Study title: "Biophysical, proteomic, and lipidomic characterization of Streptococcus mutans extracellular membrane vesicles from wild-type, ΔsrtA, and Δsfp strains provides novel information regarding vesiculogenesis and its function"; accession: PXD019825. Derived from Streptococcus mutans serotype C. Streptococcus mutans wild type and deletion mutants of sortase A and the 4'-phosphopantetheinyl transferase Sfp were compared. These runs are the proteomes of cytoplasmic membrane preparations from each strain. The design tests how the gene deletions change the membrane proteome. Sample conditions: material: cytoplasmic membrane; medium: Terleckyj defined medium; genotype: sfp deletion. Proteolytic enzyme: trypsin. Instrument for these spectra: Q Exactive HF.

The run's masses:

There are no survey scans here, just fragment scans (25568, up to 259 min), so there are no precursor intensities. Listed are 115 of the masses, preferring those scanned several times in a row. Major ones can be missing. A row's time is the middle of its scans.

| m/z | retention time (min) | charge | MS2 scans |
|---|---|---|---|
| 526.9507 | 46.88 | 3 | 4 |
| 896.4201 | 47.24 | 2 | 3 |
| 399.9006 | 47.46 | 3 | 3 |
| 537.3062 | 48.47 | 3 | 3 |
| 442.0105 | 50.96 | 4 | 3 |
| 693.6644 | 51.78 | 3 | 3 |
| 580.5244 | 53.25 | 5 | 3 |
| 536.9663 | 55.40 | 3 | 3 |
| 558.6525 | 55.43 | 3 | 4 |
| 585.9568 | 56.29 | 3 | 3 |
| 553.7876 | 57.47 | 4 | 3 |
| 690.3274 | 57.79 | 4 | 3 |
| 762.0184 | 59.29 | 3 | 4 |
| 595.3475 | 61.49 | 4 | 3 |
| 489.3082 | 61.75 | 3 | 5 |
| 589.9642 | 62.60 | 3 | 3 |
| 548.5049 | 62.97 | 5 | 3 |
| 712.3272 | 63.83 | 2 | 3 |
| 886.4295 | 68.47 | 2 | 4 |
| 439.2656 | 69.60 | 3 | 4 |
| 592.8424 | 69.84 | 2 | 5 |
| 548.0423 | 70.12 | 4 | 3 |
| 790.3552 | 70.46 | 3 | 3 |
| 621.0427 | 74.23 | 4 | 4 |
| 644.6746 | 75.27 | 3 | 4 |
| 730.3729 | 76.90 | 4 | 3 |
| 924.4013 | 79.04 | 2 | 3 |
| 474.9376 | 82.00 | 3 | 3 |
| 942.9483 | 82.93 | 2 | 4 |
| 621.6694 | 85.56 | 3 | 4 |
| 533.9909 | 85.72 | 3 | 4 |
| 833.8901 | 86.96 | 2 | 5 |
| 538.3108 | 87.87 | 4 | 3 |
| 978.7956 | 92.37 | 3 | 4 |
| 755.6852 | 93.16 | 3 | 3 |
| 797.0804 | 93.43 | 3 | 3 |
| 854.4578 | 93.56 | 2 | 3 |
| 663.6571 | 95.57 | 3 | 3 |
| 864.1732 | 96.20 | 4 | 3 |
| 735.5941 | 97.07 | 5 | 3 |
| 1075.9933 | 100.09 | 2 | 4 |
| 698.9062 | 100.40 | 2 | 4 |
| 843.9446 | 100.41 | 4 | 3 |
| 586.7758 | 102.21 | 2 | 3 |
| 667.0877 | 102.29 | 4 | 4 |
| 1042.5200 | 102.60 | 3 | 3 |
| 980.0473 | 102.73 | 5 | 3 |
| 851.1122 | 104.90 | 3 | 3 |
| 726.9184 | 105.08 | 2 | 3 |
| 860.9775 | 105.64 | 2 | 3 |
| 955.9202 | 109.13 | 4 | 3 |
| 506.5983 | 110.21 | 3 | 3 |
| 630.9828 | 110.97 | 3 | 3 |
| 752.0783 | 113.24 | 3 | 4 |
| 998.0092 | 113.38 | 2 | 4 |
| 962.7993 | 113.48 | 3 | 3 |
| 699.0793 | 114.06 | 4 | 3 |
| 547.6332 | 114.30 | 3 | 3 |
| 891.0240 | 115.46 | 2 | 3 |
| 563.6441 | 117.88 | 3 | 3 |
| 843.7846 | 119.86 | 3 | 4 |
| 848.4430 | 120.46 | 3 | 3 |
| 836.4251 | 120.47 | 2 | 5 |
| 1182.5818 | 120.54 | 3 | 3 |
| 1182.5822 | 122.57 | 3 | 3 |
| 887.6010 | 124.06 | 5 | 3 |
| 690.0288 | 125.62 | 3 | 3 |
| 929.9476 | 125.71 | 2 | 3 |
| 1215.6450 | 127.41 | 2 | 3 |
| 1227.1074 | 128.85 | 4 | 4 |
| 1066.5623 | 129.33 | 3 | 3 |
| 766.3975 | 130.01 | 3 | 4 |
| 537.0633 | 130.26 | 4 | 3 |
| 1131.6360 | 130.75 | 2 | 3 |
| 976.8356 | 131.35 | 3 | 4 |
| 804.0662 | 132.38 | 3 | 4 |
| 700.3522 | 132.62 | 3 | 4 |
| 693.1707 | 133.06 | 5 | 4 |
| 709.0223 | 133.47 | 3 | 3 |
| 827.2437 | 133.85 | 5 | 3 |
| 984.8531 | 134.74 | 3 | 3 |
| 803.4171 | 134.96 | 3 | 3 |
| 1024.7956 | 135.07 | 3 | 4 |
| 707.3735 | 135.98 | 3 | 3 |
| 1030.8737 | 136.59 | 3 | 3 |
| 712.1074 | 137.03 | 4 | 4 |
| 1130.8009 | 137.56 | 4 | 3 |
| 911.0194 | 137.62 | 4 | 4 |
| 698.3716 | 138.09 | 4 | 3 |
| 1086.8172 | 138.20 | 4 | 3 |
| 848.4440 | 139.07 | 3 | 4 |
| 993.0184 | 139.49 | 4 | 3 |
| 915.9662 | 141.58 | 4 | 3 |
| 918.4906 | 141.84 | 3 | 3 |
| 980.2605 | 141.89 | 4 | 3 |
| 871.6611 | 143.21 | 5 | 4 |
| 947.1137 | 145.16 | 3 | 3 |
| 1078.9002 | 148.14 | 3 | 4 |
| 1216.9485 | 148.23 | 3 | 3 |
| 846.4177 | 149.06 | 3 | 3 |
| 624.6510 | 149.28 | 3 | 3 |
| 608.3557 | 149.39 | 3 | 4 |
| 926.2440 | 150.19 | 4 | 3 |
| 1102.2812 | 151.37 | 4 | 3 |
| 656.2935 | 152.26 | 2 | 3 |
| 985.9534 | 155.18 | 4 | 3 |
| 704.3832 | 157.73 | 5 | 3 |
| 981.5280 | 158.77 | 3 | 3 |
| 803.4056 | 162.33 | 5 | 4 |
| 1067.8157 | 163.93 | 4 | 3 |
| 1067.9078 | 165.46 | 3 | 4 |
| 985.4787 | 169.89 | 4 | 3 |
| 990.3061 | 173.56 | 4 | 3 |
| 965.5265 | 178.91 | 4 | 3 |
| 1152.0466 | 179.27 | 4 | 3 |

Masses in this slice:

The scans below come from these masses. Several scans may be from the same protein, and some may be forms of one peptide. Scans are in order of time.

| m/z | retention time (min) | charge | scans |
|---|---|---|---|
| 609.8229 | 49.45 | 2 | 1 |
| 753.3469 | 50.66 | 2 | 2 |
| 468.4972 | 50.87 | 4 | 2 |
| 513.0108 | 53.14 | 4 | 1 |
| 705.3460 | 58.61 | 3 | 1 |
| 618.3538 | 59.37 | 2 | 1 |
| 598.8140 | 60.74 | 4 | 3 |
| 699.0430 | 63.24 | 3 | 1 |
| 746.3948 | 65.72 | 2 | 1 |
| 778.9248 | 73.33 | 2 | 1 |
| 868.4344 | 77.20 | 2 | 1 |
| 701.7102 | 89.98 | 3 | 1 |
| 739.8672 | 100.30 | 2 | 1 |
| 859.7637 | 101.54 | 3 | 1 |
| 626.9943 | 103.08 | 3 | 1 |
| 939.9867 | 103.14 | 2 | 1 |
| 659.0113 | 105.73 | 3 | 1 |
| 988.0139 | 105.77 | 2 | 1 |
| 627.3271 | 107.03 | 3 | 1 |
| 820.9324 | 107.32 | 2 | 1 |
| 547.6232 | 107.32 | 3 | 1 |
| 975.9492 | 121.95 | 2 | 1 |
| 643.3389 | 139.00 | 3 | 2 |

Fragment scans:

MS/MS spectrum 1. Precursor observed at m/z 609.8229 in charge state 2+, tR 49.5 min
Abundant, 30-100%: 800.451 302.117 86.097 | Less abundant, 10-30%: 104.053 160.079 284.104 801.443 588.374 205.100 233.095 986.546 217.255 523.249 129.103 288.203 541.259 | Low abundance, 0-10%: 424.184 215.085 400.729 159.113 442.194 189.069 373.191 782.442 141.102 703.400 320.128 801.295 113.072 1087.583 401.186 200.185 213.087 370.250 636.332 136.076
Rank 1: MTSVPDAGTVLK (firm)
Marked peaks:
| m/z | ion |
|---|---|
| 800.451 | y8 |
| 302.117 | b3-H2O |
| 86.097 | immonium L/I |
| 104.053 | immonium M |
| 588.374 | y6 |
| 205.100 | a2 |
| 233.095 | b2 |
| 986.546 | y10 |
| 129.103 | y1-H2O |
| 541.259 | int. PDAGTV |
| 215.085 | b2-H2O |
| 400.729 | y8^2 |
| 442.194 | int. PDAGT |
| 782.442 | y8-H2O |
| 703.400 | y7 |
| 320.128 | b3 |
| 1087.583 | y11 |
| 401.186 | b4-H2O |
| 213.087 | int. PD |

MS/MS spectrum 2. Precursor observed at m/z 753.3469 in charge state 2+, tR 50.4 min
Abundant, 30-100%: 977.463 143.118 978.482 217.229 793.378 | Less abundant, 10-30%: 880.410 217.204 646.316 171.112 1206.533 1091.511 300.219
Rank 1: GLEDNPSFEEVNR (firm)
Marked peaks:
| m/z | ion |
|---|---|
| 977.463 | y8 |
| 143.118 | a2 |
| 793.378 | y6 |
| 880.410 | y7 |
| 646.316 | y5 |
| 171.112 | b2 |
| 1206.533 | y10 |
| 1091.511 | y9 |

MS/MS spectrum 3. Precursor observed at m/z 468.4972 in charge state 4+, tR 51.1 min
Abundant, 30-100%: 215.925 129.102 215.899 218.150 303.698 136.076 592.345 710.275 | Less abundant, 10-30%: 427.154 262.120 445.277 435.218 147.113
Rank 1: DSHSPGEKVQLTFNIAK (good)
Marked peaks:
| m/z | ion |
|---|---|
| 129.102 | y1-H2O |
| 218.150 | y2 |
| 592.345 | y5 |
| 710.275 | b7 |
| 427.154 | b4 |
| 445.277 | y4 |
| 147.113 | y1 |

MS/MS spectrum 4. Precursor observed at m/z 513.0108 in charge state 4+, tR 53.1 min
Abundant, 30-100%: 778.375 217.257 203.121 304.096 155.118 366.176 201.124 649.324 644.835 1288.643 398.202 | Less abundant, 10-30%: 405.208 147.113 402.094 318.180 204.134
Rank 1: VMDGMVKPGDKIELMSNGK (good)
Marked peaks:
| m/z | ion |
|---|---|
| 778.375 | y7 |
| 203.121 | a2 |
| 304.096 | int. MDG |
| 649.324 | y6 |
| 644.835 | y12^2 |
| 1288.643 | y12 |
| 398.202 | int. KPGD |
| 405.208 | y4 |
| 147.113 | y1 |
| 318.180 | y3 |
| 204.134 | y2 |

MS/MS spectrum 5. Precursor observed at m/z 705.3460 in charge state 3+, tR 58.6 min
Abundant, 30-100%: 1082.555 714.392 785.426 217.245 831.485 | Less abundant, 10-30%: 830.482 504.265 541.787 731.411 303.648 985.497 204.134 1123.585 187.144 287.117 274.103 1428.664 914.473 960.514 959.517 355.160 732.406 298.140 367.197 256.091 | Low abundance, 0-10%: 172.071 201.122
Rank 1: VGDTVTLADC[Carbamidomethyl]PAEAPLHGYK (good)
Marked peaks:
| m/z | ion |
|---|---|
| 1082.555 | y10 |
| 714.392 | y6 |
| 785.426 | y7 |
| 504.265 | y4 |
| 541.787 | y10^2 |
| 985.497 | y9 |
| 274.103 | int. GDT |
| 1428.664 | y13 |
| 914.473 | y8 |
| 355.160 | b4-H2O |
| 298.140 | int. PAE |
| 367.197 | y3 |
| 256.091 | int. GDT-H2O |
| 201.122 | int. TV |

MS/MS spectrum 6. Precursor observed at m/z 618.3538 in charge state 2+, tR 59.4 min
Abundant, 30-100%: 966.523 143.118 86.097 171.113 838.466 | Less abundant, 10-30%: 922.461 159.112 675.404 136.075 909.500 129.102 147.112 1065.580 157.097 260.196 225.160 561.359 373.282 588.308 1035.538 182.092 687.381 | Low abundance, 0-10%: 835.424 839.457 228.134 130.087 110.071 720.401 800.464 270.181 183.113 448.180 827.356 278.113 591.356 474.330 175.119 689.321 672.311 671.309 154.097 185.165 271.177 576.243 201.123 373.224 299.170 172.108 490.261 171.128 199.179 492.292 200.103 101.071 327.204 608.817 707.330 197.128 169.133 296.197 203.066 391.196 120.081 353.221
Rank 1: GLVGAYNSTILK (firm)
Marked peaks:
| m/z | ion |
|---|---|
| 966.523 | y9 |
| 143.118 | a2 |
| 86.097 | immonium L/I |
| 171.113 | b2 |
| 838.466 | y7 |
| 675.404 | y6 |
| 136.075 | immonium Y |
| 909.500 | y8 |
| 129.102 | y1-H2O |
| 147.112 | y1 |
| 1065.580 | y10 |
| 157.097 | int. VG |
| 260.196 | y2 |
| 561.359 | y5 |
| 373.282 | y3 |
| 228.134 | int. VGA |
| 130.087 | y1-NH3 |
| 270.181 | b3 |
| 278.113 | int. YN |
| 474.330 | y4 |
| 327.204 | b4 |
| 391.196 | int. VGAY |
Likely co-fragmented peptide: EVDRDPDLLIVSQPTR [z=3] - y1 175.119, y5 588.308, y6 687.381, y7 800.464, b7 827.356

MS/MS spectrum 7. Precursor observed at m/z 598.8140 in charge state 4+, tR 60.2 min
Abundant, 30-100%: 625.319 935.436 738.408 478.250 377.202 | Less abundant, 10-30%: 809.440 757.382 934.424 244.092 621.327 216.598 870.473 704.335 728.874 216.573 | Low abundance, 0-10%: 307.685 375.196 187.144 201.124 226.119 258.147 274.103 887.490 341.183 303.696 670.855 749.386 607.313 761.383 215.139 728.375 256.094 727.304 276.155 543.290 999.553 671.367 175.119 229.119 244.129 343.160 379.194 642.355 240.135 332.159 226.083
Rank 1: unknown

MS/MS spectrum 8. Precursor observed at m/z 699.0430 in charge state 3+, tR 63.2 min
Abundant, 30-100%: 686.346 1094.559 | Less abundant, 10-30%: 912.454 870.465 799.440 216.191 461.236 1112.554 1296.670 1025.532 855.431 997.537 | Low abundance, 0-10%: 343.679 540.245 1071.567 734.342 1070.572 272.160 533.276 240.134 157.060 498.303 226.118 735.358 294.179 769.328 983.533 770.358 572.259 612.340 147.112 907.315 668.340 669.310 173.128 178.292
Rank 1: ERLVNQDGLSLALPQGQEK (firm)
Marked peaks:
| m/z | ion |
|---|---|
| 686.346 | y6 |
| 1094.559 | b10-H2O |
| 912.454 | b8 |
| 870.465 | y8 |
| 799.440 | y7 |
| 461.236 | y4 |
| 1112.554 | b10 |
| 1296.670 | b12 |
| 1025.532 | b9 |
| 855.431 | b7 |
| 997.537 | a9 |
| 343.679 | y6^2 |
| 1071.567 | y10+i |
| 1070.572 | y10 |
| 272.160 | int. SLA |
| 498.303 | b4 |
| 226.118 | int. PQ |
| 983.533 | y9 |
| 572.259 | y5-NH3 |
| 612.340 | b5 |
| 147.112 | y1 |
| 668.340 | y6-H2O |
| 669.310 | y6-NH3 |

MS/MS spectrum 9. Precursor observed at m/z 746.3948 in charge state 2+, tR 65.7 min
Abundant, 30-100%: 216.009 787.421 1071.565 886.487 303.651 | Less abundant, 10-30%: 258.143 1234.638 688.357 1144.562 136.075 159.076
Rank 1: SAVYNAVVLEEAAR (good)
Marked peaks:
| m/z | ion |
|---|---|
| 787.421 | y7 |
| 1071.565 | y10 |
| 886.487 | y8 |
| 258.143 | b3 |
| 1234.638 | y11 |
| 688.357 | y6 |
| 136.075 | immonium Y |
| 159.076 | b2 |

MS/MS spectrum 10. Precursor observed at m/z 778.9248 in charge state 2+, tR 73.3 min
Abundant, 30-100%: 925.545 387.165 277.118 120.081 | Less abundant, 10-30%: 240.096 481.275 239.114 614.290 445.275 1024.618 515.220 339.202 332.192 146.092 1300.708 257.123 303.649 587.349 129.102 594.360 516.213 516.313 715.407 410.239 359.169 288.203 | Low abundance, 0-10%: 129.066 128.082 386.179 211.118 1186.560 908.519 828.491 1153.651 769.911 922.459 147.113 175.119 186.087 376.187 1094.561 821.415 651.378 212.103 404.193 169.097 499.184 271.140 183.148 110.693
Rank 1: QQFEVPIQAAIGQK (firm)
Marked peaks:
| m/z | ion |
|---|---|
| 925.545 | y9 |
| 387.165 | b3-NH3 |
| 277.118 | int. FE |
| 120.081 | immonium F |
| 240.096 | b2-NH3 |
| 481.275 | int. PIQAA |
| 239.114 | b2-H2O |
| 614.290 | b5-H2O |
| 445.275 | y4 |
| 1024.618 | y10 |
| 515.220 | b4-H2O |
| 339.202 | int. PIQ |
| 332.192 | y3 |
| 1300.708 | y12 |
| 257.123 | b2 |
| 587.349 | y6 |
| 129.102 | y1-H2O |
| 594.360 | int. PIQAAI |
| 516.213 | b4-NH3 |
| 516.313 | y5 |
| 715.407 | y7 |
| 410.239 | int. PIQA |
| 386.179 | b3-H2O |
| 908.519 | y9-NH3 |
| 828.491 | y8 |
| 1153.651 | y11 |
| 769.911 | precursor-H2O^2 |
| 147.113 | y1 |
| 186.087 | int. GQ |
| 376.187 | int. FEV |
| 1094.561 | b10-H2O |
| 404.193 | b3 |
| 271.140 | int. QAA |

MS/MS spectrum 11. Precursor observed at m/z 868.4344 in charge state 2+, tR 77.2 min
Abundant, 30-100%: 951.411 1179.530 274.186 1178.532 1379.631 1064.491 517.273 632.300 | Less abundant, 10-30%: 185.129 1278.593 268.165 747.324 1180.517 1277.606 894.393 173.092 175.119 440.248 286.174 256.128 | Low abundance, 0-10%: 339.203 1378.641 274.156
Rank 1: unidentified
Part of the spectrum fits: LATATVNLGFDDQDVR [z=2] - y1 175.119, b2 185.129, y2 274.186, b3 286.174, y4 517.273, y5 632.300, y6 747.324, y7 894.393, y8 951.411, y11 1277.606

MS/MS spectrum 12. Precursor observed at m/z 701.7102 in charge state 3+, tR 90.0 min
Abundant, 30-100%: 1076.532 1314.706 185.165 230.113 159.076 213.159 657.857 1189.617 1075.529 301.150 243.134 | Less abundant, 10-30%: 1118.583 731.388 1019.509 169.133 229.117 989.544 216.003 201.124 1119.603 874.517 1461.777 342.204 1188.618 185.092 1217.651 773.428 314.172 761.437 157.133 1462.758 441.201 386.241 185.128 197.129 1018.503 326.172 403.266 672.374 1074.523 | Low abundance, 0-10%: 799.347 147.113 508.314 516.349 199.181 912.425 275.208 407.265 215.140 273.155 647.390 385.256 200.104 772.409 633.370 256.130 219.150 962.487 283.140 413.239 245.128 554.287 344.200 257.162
Rank 1: TGAAIEVFPVEDLNMIQKK (firm)
Marked peaks:
| m/z | ion |
|---|---|
| 1314.706 | y11 |
| 230.113 | b3 |
| 159.076 | b2 |
| 657.857 | y11^2 |
| 301.150 | b4 |
| 243.134 | int. IE |
| 1118.583 | y9 |
| 731.388 | y12^2 |
| 169.133 | int. PV-CO |
| 229.117 | int. EV |
| 989.544 | y8 |
| 201.124 | int. EV-CO |
| 874.517 | y7 |
| 1461.777 | y12 |
| 342.204 | int. IEV |
| 1217.651 | y10 |
| 314.172 | int. AIE |
| 761.437 | y6 |
| 157.133 | int. AI-CO |
| 441.201 | int. PVED |
| 386.241 | y3-NH3 |
| 185.128 | int. AI |
| 197.129 | int. PV |
| 326.172 | int. PVE |
| 403.266 | y3 |
| 147.113 | y1 |
| 516.349 | y4 |
| 275.208 | y2 |
| 215.140 | int. IE-CO |
| 273.155 | a4 |
| 647.390 | y5 |
| 385.256 | y3-H2O |
| 200.104 | int. GAA |
| 772.409 | y13-NH3^2 |
| 283.140 | b4-H2O |
| 413.239 | int. AIEV |
| 245.128 | int. FP |
| 257.162 | int. QK |

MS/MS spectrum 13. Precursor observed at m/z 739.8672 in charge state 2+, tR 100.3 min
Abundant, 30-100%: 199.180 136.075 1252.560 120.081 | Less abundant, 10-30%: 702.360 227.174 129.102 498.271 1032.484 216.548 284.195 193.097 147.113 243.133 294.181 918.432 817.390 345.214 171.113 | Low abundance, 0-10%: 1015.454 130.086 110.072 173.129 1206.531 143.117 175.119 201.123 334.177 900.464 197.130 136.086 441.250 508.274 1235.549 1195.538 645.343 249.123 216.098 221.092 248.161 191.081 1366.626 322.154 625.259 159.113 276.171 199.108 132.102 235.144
Rank 1: LIGYNTDGFGFFK (firm)
Marked peaks:
| m/z | ion |
|---|---|
| 199.180 | a2 |
| 136.075 | immonium Y |
| 1252.560 | y11 |
| 120.081 | immonium F |
| 702.360 | y6 |
| 227.174 | b2 |
| 129.102 | y1-H2O |
| 498.271 | y4 |
| 1032.484 | y9 |
| 284.195 | b3 |
| 193.097 | int. GY-CO |
| 147.113 | y1 |
| 294.181 | y2 |
| 918.432 | y8 |
| 817.390 | y7 |
| 171.113 | int. IG |
| 1015.454 | y9-NH3 |
| 130.086 | y1-NH3 |
| 143.117 | int. IG-CO |
| 334.177 | int. IGY |
| 441.250 | y3 |
| 1235.549 | y11-NH3 |
| 1195.538 | y10 |
| 645.343 | y5 |
| 216.098 | int. NT |
| 221.092 | int. GY |
| 276.171 | y2-H2O |

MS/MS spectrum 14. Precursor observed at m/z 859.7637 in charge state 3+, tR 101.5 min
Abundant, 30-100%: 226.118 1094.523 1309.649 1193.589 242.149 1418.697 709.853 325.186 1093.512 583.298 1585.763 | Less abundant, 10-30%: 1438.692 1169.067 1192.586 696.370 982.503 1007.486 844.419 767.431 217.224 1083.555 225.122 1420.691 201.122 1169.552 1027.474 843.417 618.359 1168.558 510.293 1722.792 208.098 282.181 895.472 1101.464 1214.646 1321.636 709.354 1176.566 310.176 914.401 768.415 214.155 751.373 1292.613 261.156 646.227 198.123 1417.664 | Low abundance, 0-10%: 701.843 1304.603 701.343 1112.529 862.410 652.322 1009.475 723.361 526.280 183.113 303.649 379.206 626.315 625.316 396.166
Rank 1: LQLNDASLHFEPETSQALGFGFR (firm)
Marked peaks:
| m/z | ion |
|---|---|
| 1309.649 | y12 |
| 1193.589 | b22-NH3^2 |
| 242.149 | b2 |
| 583.298 | y5 |
| 1585.763 | y14 |
| 1438.692 | y13 |
| 1169.067 | y21^2+i |
| 696.370 | y6 |
| 982.503 | y9 |
| 767.431 | y7 |
| 1083.555 | y10 |
| 225.122 | b2-NH3 |
| 1420.691 | y13-H2O |
| 1168.558 | y21^2 |
| 1722.792 | y15 |
| 895.472 | y8 |
| 214.155 | a2 |
| 1292.613 | y12-NH3 |
| 526.280 | y4 |
| 379.206 | y3 |
| 626.315 | b11-NH3^2 |

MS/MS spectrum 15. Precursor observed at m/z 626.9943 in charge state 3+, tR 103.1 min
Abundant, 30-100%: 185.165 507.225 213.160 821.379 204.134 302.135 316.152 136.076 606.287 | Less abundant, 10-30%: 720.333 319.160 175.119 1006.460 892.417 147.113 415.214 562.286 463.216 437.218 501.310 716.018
Rank 1: VLVSDLFVNATNVGMDGK (firm)
Marked peaks:
| m/z | ion |
|---|---|
| 185.165 | a2 |
| 507.225 | y5 |
| 213.160 | b2 |
| 821.379 | y8 |
| 204.134 | y2 |
| 302.135 | y3-NH3 |
| 316.152 | int. SDL |
| 606.287 | y6 |
| 720.333 | y7 |
| 319.160 | y3 |
| 1006.460 | y10 |
| 892.417 | y9 |
| 147.113 | y1 |
| 463.216 | int. SDLF |

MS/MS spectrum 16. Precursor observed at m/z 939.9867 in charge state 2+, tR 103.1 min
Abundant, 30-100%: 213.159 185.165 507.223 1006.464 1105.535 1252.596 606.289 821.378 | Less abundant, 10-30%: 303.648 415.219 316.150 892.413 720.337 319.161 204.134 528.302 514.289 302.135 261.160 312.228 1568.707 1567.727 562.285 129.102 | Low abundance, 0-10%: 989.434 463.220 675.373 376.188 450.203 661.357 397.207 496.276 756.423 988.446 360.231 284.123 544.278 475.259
The same neutral mass as scan 15, at another charge and at about the same time. Recurring here: scan 15's y2, y3, y5, y6, y7, y8, y9 and y10.
Rank 1: VLVSDLFVNATNVGMDGK (firm)
Marked peaks:
| m/z | ion |
|---|---|
| 213.159 | b2 |
| 185.165 | a2 |
| 507.223 | y5 |
| 1006.464 | y10 |
| 1105.535 | y11 |
| 1252.596 | y12 |
| 606.289 | y6 |
| 821.378 | y8 |
| 415.219 | int. LVSD |
| 316.150 | int. SDL |
| 892.413 | y9 |
| 720.337 | y7 |
| 319.161 | y3 |
| 204.134 | y2 |
| 514.289 | b5 |
| 302.135 | y3-NH3 |
| 261.160 | int. LF |
| 312.228 | b3 |
| 1567.727 | y15 |
| 129.102 | y1-H2O |
| 989.434 | y10-NH3 |
| 463.220 | int. SDLF |
| 376.188 | int. DLF |
| 450.203 | y4 |
| 496.276 | b5-H2O |
| 756.423 | b7-H2O |
| 988.446 | y10-H2O |

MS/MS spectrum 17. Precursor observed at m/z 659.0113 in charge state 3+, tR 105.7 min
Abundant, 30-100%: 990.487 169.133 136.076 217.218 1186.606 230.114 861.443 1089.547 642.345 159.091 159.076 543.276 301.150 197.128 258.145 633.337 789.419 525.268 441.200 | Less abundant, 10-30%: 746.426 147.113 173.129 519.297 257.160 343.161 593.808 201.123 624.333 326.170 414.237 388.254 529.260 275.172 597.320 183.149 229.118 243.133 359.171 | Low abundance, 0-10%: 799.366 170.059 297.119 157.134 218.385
Relative to scan 12, this peptide measures about 128.10 Da lighter. Shared peaks include that scan's b2, b3, b4 and y1. Shifted by that mass: that scan's y3 to 275.172 (y2 here), y4 to 388.254 (y3 here), y5 to 519.297 (y4 here), y6 to 633.337 (y5 here), y7 to 746.426 (y6 here).
Rank 1: TGAAIEVFPVEDLNMIQK (firm)
Marked peaks:
| m/z | ion |
|---|---|
| 990.487 | y8 |
| 169.133 | int. PV-CO |
| 1186.606 | y10 |
| 230.114 | b3 |
| 861.443 | y7 |
| 1089.547 | y9 |
| 642.345 | b7 |
| 159.076 | b2 |
| 543.276 | b6 |
| 301.150 | b4 |
| 197.128 | int. PV |
| 258.145 | y2-NH3 |
| 633.337 | y5 |
| 789.419 | b8 |
| 525.268 | b6-H2O |
| 441.200 | int. PVED |
| 746.426 | y6 |
| 147.113 | y1 |
| 519.297 | y4 |
| 257.160 | y2-H2O |
| 343.161 | int. DLN |
| 593.808 | y10^2 |
| 201.123 | int. EV-CO |
| 624.333 | b7-H2O |
| 326.170 | int. PVE |
| 414.237 | b5 |
| 388.254 | y3 |
| 275.172 | y2 |
| 229.118 | int. EV |
| 243.133 | int. IE |
| 359.171 | int. LNM |

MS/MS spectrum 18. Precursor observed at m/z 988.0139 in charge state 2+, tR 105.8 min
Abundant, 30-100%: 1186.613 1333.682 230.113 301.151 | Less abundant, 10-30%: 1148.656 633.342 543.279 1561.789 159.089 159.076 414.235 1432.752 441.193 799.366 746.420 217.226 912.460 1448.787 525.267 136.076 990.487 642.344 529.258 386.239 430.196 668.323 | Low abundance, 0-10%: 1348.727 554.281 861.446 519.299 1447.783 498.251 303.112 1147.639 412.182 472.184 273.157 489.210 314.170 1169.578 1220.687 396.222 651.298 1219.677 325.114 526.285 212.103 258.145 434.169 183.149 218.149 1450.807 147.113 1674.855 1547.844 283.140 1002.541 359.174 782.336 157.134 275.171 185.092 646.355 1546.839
The same neutral mass as scan 17, at another charge and at about the same time. The peaks in common include that scan's y1, y2, y4, y5, y6, y7, y8 and y10.
Rank 1: TGAAIEVFPVEDLNMIQK (firm)
Marked peaks:
| m/z | ion |
|---|---|
| 1186.613 | y10 |
| 1333.682 | y11 |
| 230.113 | b3 |
| 301.151 | b4 |
| 633.342 | y5 |
| 543.279 | b6 |
| 1561.789 | y13 |
| 159.076 | b2 |
| 414.235 | b5 |
| 1432.752 | y12 |
| 746.420 | y6 |
| 525.267 | b6-H2O |
| 990.487 | y8 |
| 642.344 | b7 |
| 386.239 | a5 |
| 668.323 | int. PVEDLN |
| 554.281 | int. PVEDL |
| 861.446 | y7 |
| 519.299 | y4 |
| 273.157 | a4 |
| 314.170 | int. AIE |
| 1169.578 | y10-NH3 |
| 396.222 | b5-H2O |
| 212.103 | b3-H2O |
| 258.145 | y2-NH3 |
| 147.113 | y1 |
| 283.140 | b4-H2O |
| 359.174 | int. LNM |
| 275.171 | y2 |

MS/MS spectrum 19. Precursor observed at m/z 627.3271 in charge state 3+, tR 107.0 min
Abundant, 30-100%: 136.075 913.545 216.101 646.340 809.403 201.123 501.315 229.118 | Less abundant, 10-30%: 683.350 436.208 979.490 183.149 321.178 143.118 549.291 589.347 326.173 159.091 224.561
Rank 1: QLNPMVFAGIYPIDSSK (good)
Marked peaks:
| m/z | ion |
|---|---|
| 136.075 | immonium Y |
| 646.340 | y6 |
| 809.403 | y7 |
| 201.123 | int. ID-CO |
| 229.118 | int. ID |
| 683.350 | b6 |
| 436.208 | y4 |
| 979.490 | y9 |
| 321.178 | y3 |
| 549.291 | y5 |
| 326.173 | int. PID |

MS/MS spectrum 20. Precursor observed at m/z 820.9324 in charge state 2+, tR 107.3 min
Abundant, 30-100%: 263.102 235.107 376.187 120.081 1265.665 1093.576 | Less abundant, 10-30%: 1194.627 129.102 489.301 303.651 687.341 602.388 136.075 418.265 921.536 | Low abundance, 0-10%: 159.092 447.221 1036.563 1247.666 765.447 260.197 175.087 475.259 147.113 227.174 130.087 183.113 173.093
Rank 1: DFLATGDVGYLAASIK (firm)
Marked peaks:
| m/z | ion |
|---|---|
| 263.102 | b2 |
| 235.107 | a2 |
| 376.187 | b3 |
| 120.081 | immonium F |
| 1265.665 | y13 |
| 1093.576 | y11 |
| 1194.627 | y12 |
| 129.102 | y1-H2O |
| 489.301 | y5 |
| 602.388 | y6 |
| 136.075 | immonium Y |
| 418.265 | y4 |
| 921.536 | y9 |
| 447.221 | b4 |
| 1036.563 | y10 |
| 1247.666 | y13-H2O |
| 765.447 | y7 |
| 260.197 | y2 |
| 147.113 | y1 |
| 130.087 | y1-NH3 |
| 173.093 | int. AT |

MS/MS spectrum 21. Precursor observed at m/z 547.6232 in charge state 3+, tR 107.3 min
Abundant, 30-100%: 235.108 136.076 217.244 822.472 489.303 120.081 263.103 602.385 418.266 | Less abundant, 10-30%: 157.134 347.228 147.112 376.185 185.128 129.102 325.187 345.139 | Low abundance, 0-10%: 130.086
Same neutral mass as scan 20, at another charge and at about the same time. The peaks in common include scan 20's b2, b3, y1, y4, y5 and y6.
Rank 1: DFLATGDVGYLAASIK (firm)
Marked peaks:
| m/z | ion |
|---|---|
| 235.108 | a2 |
| 136.076 | immonium Y |
| 822.472 | y8 |
| 489.303 | y5 |
| 120.081 | immonium F |
| 263.103 | b2 |
| 602.385 | y6 |
| 418.266 | y4 |
| 157.134 | int. LA-CO |
| 347.228 | y3 |
| 147.112 | y1 |
| 376.185 | b3 |
| 185.128 | int. LA |
| 129.102 | y1-H2O |
| 345.139 | int. ATGD |
| 130.086 | y1-NH3 |

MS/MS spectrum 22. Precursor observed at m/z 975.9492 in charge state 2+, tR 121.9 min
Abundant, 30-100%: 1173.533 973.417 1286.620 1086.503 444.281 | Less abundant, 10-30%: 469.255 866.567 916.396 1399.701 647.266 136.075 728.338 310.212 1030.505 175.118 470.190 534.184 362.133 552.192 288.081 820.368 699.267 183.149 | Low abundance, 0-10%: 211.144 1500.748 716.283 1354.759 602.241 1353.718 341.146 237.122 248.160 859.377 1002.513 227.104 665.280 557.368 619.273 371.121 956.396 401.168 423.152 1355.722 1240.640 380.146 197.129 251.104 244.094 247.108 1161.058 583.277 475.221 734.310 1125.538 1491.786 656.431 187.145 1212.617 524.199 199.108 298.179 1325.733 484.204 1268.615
Rank 1: GDDYTIISIGGMGSDFFR (firm)
Marked peaks:
| m/z | ion |
|---|---|
| 1173.533 | y11 |
| 973.417 | y9 |
| 1286.620 | y12 |
| 1086.503 | y10 |
| 469.255 | y3 |
| 916.396 | y8 |
| 1399.701 | y13 |
| 647.266 | b6-H2O |
| 136.075 | immonium Y |
| 728.338 | y6 |
| 175.118 | y1 |
| 534.184 | b5-H2O |
| 362.133 | int. DYT-H2O |
| 552.192 | b5 |
| 288.081 | b3 |
| 1500.748 | y14 |
| 859.377 | y7 |
| 665.280 | b6 |
| 956.396 | y9-NH3 |
| 380.146 | int. DYT |
| 524.199 | a5 |
| 1268.615 | y12-H2O |

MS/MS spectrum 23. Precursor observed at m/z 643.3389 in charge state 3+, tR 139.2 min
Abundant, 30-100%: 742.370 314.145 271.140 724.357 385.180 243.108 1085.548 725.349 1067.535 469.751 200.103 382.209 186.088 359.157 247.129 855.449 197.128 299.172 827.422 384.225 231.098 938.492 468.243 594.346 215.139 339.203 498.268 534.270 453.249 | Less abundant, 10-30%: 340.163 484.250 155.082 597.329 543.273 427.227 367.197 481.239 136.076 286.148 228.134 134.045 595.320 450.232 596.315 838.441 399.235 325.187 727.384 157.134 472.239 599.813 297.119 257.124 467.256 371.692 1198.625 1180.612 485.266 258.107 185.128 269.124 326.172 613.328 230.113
Rank 1: QAAITQEITEIVAGANALD (firm)
Marked peaks:
| m/z | ion |
|---|---|
| 742.370 | b7 |
| 314.145 | int. AGAN |
| 271.140 | b3 |
| 724.357 | b7-H2O |
| 243.108 | int. GAN |
| 1085.548 | b10 |
| 725.349 | b7-NH3 |
| 1067.535 | b10-H2O |
| 200.103 | b2 |
| 186.088 | int. AN |
| 359.157 | int. TQE |
| 247.129 | y2 |
| 855.449 | b8 |
| 197.128 | int. IT-H2O |
| 299.172 | int. NAL |
| 384.225 | b4 |
| 231.098 | int. TE |
| 938.492 | b9-H2O |
| 468.243 | b5-NH3 |
| 215.139 | int. IT |
| 367.197 | b4-NH3 |
| 228.134 | int. VAG |
| 134.045 | y1 |
| 595.320 | b6-H2O |
| 838.441 | b8-NH3 |
| 157.134 | int. AI-CO |
| 472.239 | int. ITQE |
| 257.124 | int. ANA |
| 467.256 | b5-H2O |
| 1198.625 | b11 |
| 1180.612 | b11-H2O |
| 485.266 | b5 |
| 258.107 | int. QE |
| 185.128 | int. AI |
| 613.328 | b6 |
| 230.113 | int. TQ |

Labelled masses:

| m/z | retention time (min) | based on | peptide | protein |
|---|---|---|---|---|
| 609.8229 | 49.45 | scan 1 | MTSVPDAGTVLK | msmE |
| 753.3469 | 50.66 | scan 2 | GLEDNPSFEEVNR | atpG |
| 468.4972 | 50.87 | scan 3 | DSHSPGEKVQLTFNIAK | ugpC |
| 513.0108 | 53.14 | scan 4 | VMDGMVKPGDKIELMSNGK | lepA |
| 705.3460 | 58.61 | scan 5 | VGDTVTLADC[Carbamidomethyl]PAEAPLHGYK | lepA |
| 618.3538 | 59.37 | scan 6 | GLVGAYNSTILK | atpG |
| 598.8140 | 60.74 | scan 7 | unknown | - |
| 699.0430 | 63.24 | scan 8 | ERLVNQDGLSLALPQGQEK | ugpC |
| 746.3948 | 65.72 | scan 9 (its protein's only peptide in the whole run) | SAVYNAVVLEEAAR | L-ribulose-5-phosphate 4-epimerase (A0AAX1K0T5) (rests on one peptide) |
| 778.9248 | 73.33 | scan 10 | QQFEVPIQAAIGQK | lepA |
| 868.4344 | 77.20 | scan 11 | unknown | - |
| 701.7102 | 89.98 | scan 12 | TGAAIEVFPVEDLNMIQKK | aroE |
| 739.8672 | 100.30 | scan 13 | LIGYNTDGFGFFK | aroE |
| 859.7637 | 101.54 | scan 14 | LQLNDASLHFEPETSQALGFGFR | lepA |
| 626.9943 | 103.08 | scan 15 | VLVSDLFVNATNVGMDGK | aroE |
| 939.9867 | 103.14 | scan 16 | VLVSDLFVNATNVGMDGK | aroE |
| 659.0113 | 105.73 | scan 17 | TGAAIEVFPVEDLNMIQK | aroE |
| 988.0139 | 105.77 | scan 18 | TGAAIEVFPVEDLNMIQK | aroE |
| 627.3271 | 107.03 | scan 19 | QLNPMVFAGIYPIDSSK | lepA |
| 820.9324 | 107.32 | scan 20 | DFLATGDVGYLAASIK | lepA |
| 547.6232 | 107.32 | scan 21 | DFLATGDVGYLAASIK | lepA |
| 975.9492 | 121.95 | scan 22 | GDDYTIISIGGMGSDFFR | atpG |
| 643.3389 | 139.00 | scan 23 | QAAITQEITEIVAGANALD | atpG |

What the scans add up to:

- Scans 2, 6, 22 and 23: 4 peptides of ATP synthase gamma chain (atpG, P95788). These scans cover residues 89-100, 113-130, 142-154 and 274-292 of its 292 residues.
- Scans 3 and 8: 2 peptides of Sn-glycerol-3-phosphate ABC transporter ATP-binding protein UgpC (ugpC, A0AAX1K3J9). These scans cover residues 261-279 and 348-364 of its 377 residues.
- Scans 4, 5, 10, 14, 19, 20 and 21: 6 peptides of Elongation factor 4 (lepA, Q8DTF3). These scans cover residues 221-239, 257-272, 279-315, 326-348 and 532-545 of its 611 residues.
- Scans 12, 13, 15, 16, 17 and 18: 4 peptides of Shikimate dehydrogenase (NADP(+)) (aroE, Q8DUW3). These scans cover residues 101-113 and 175-211 of its 289 residues.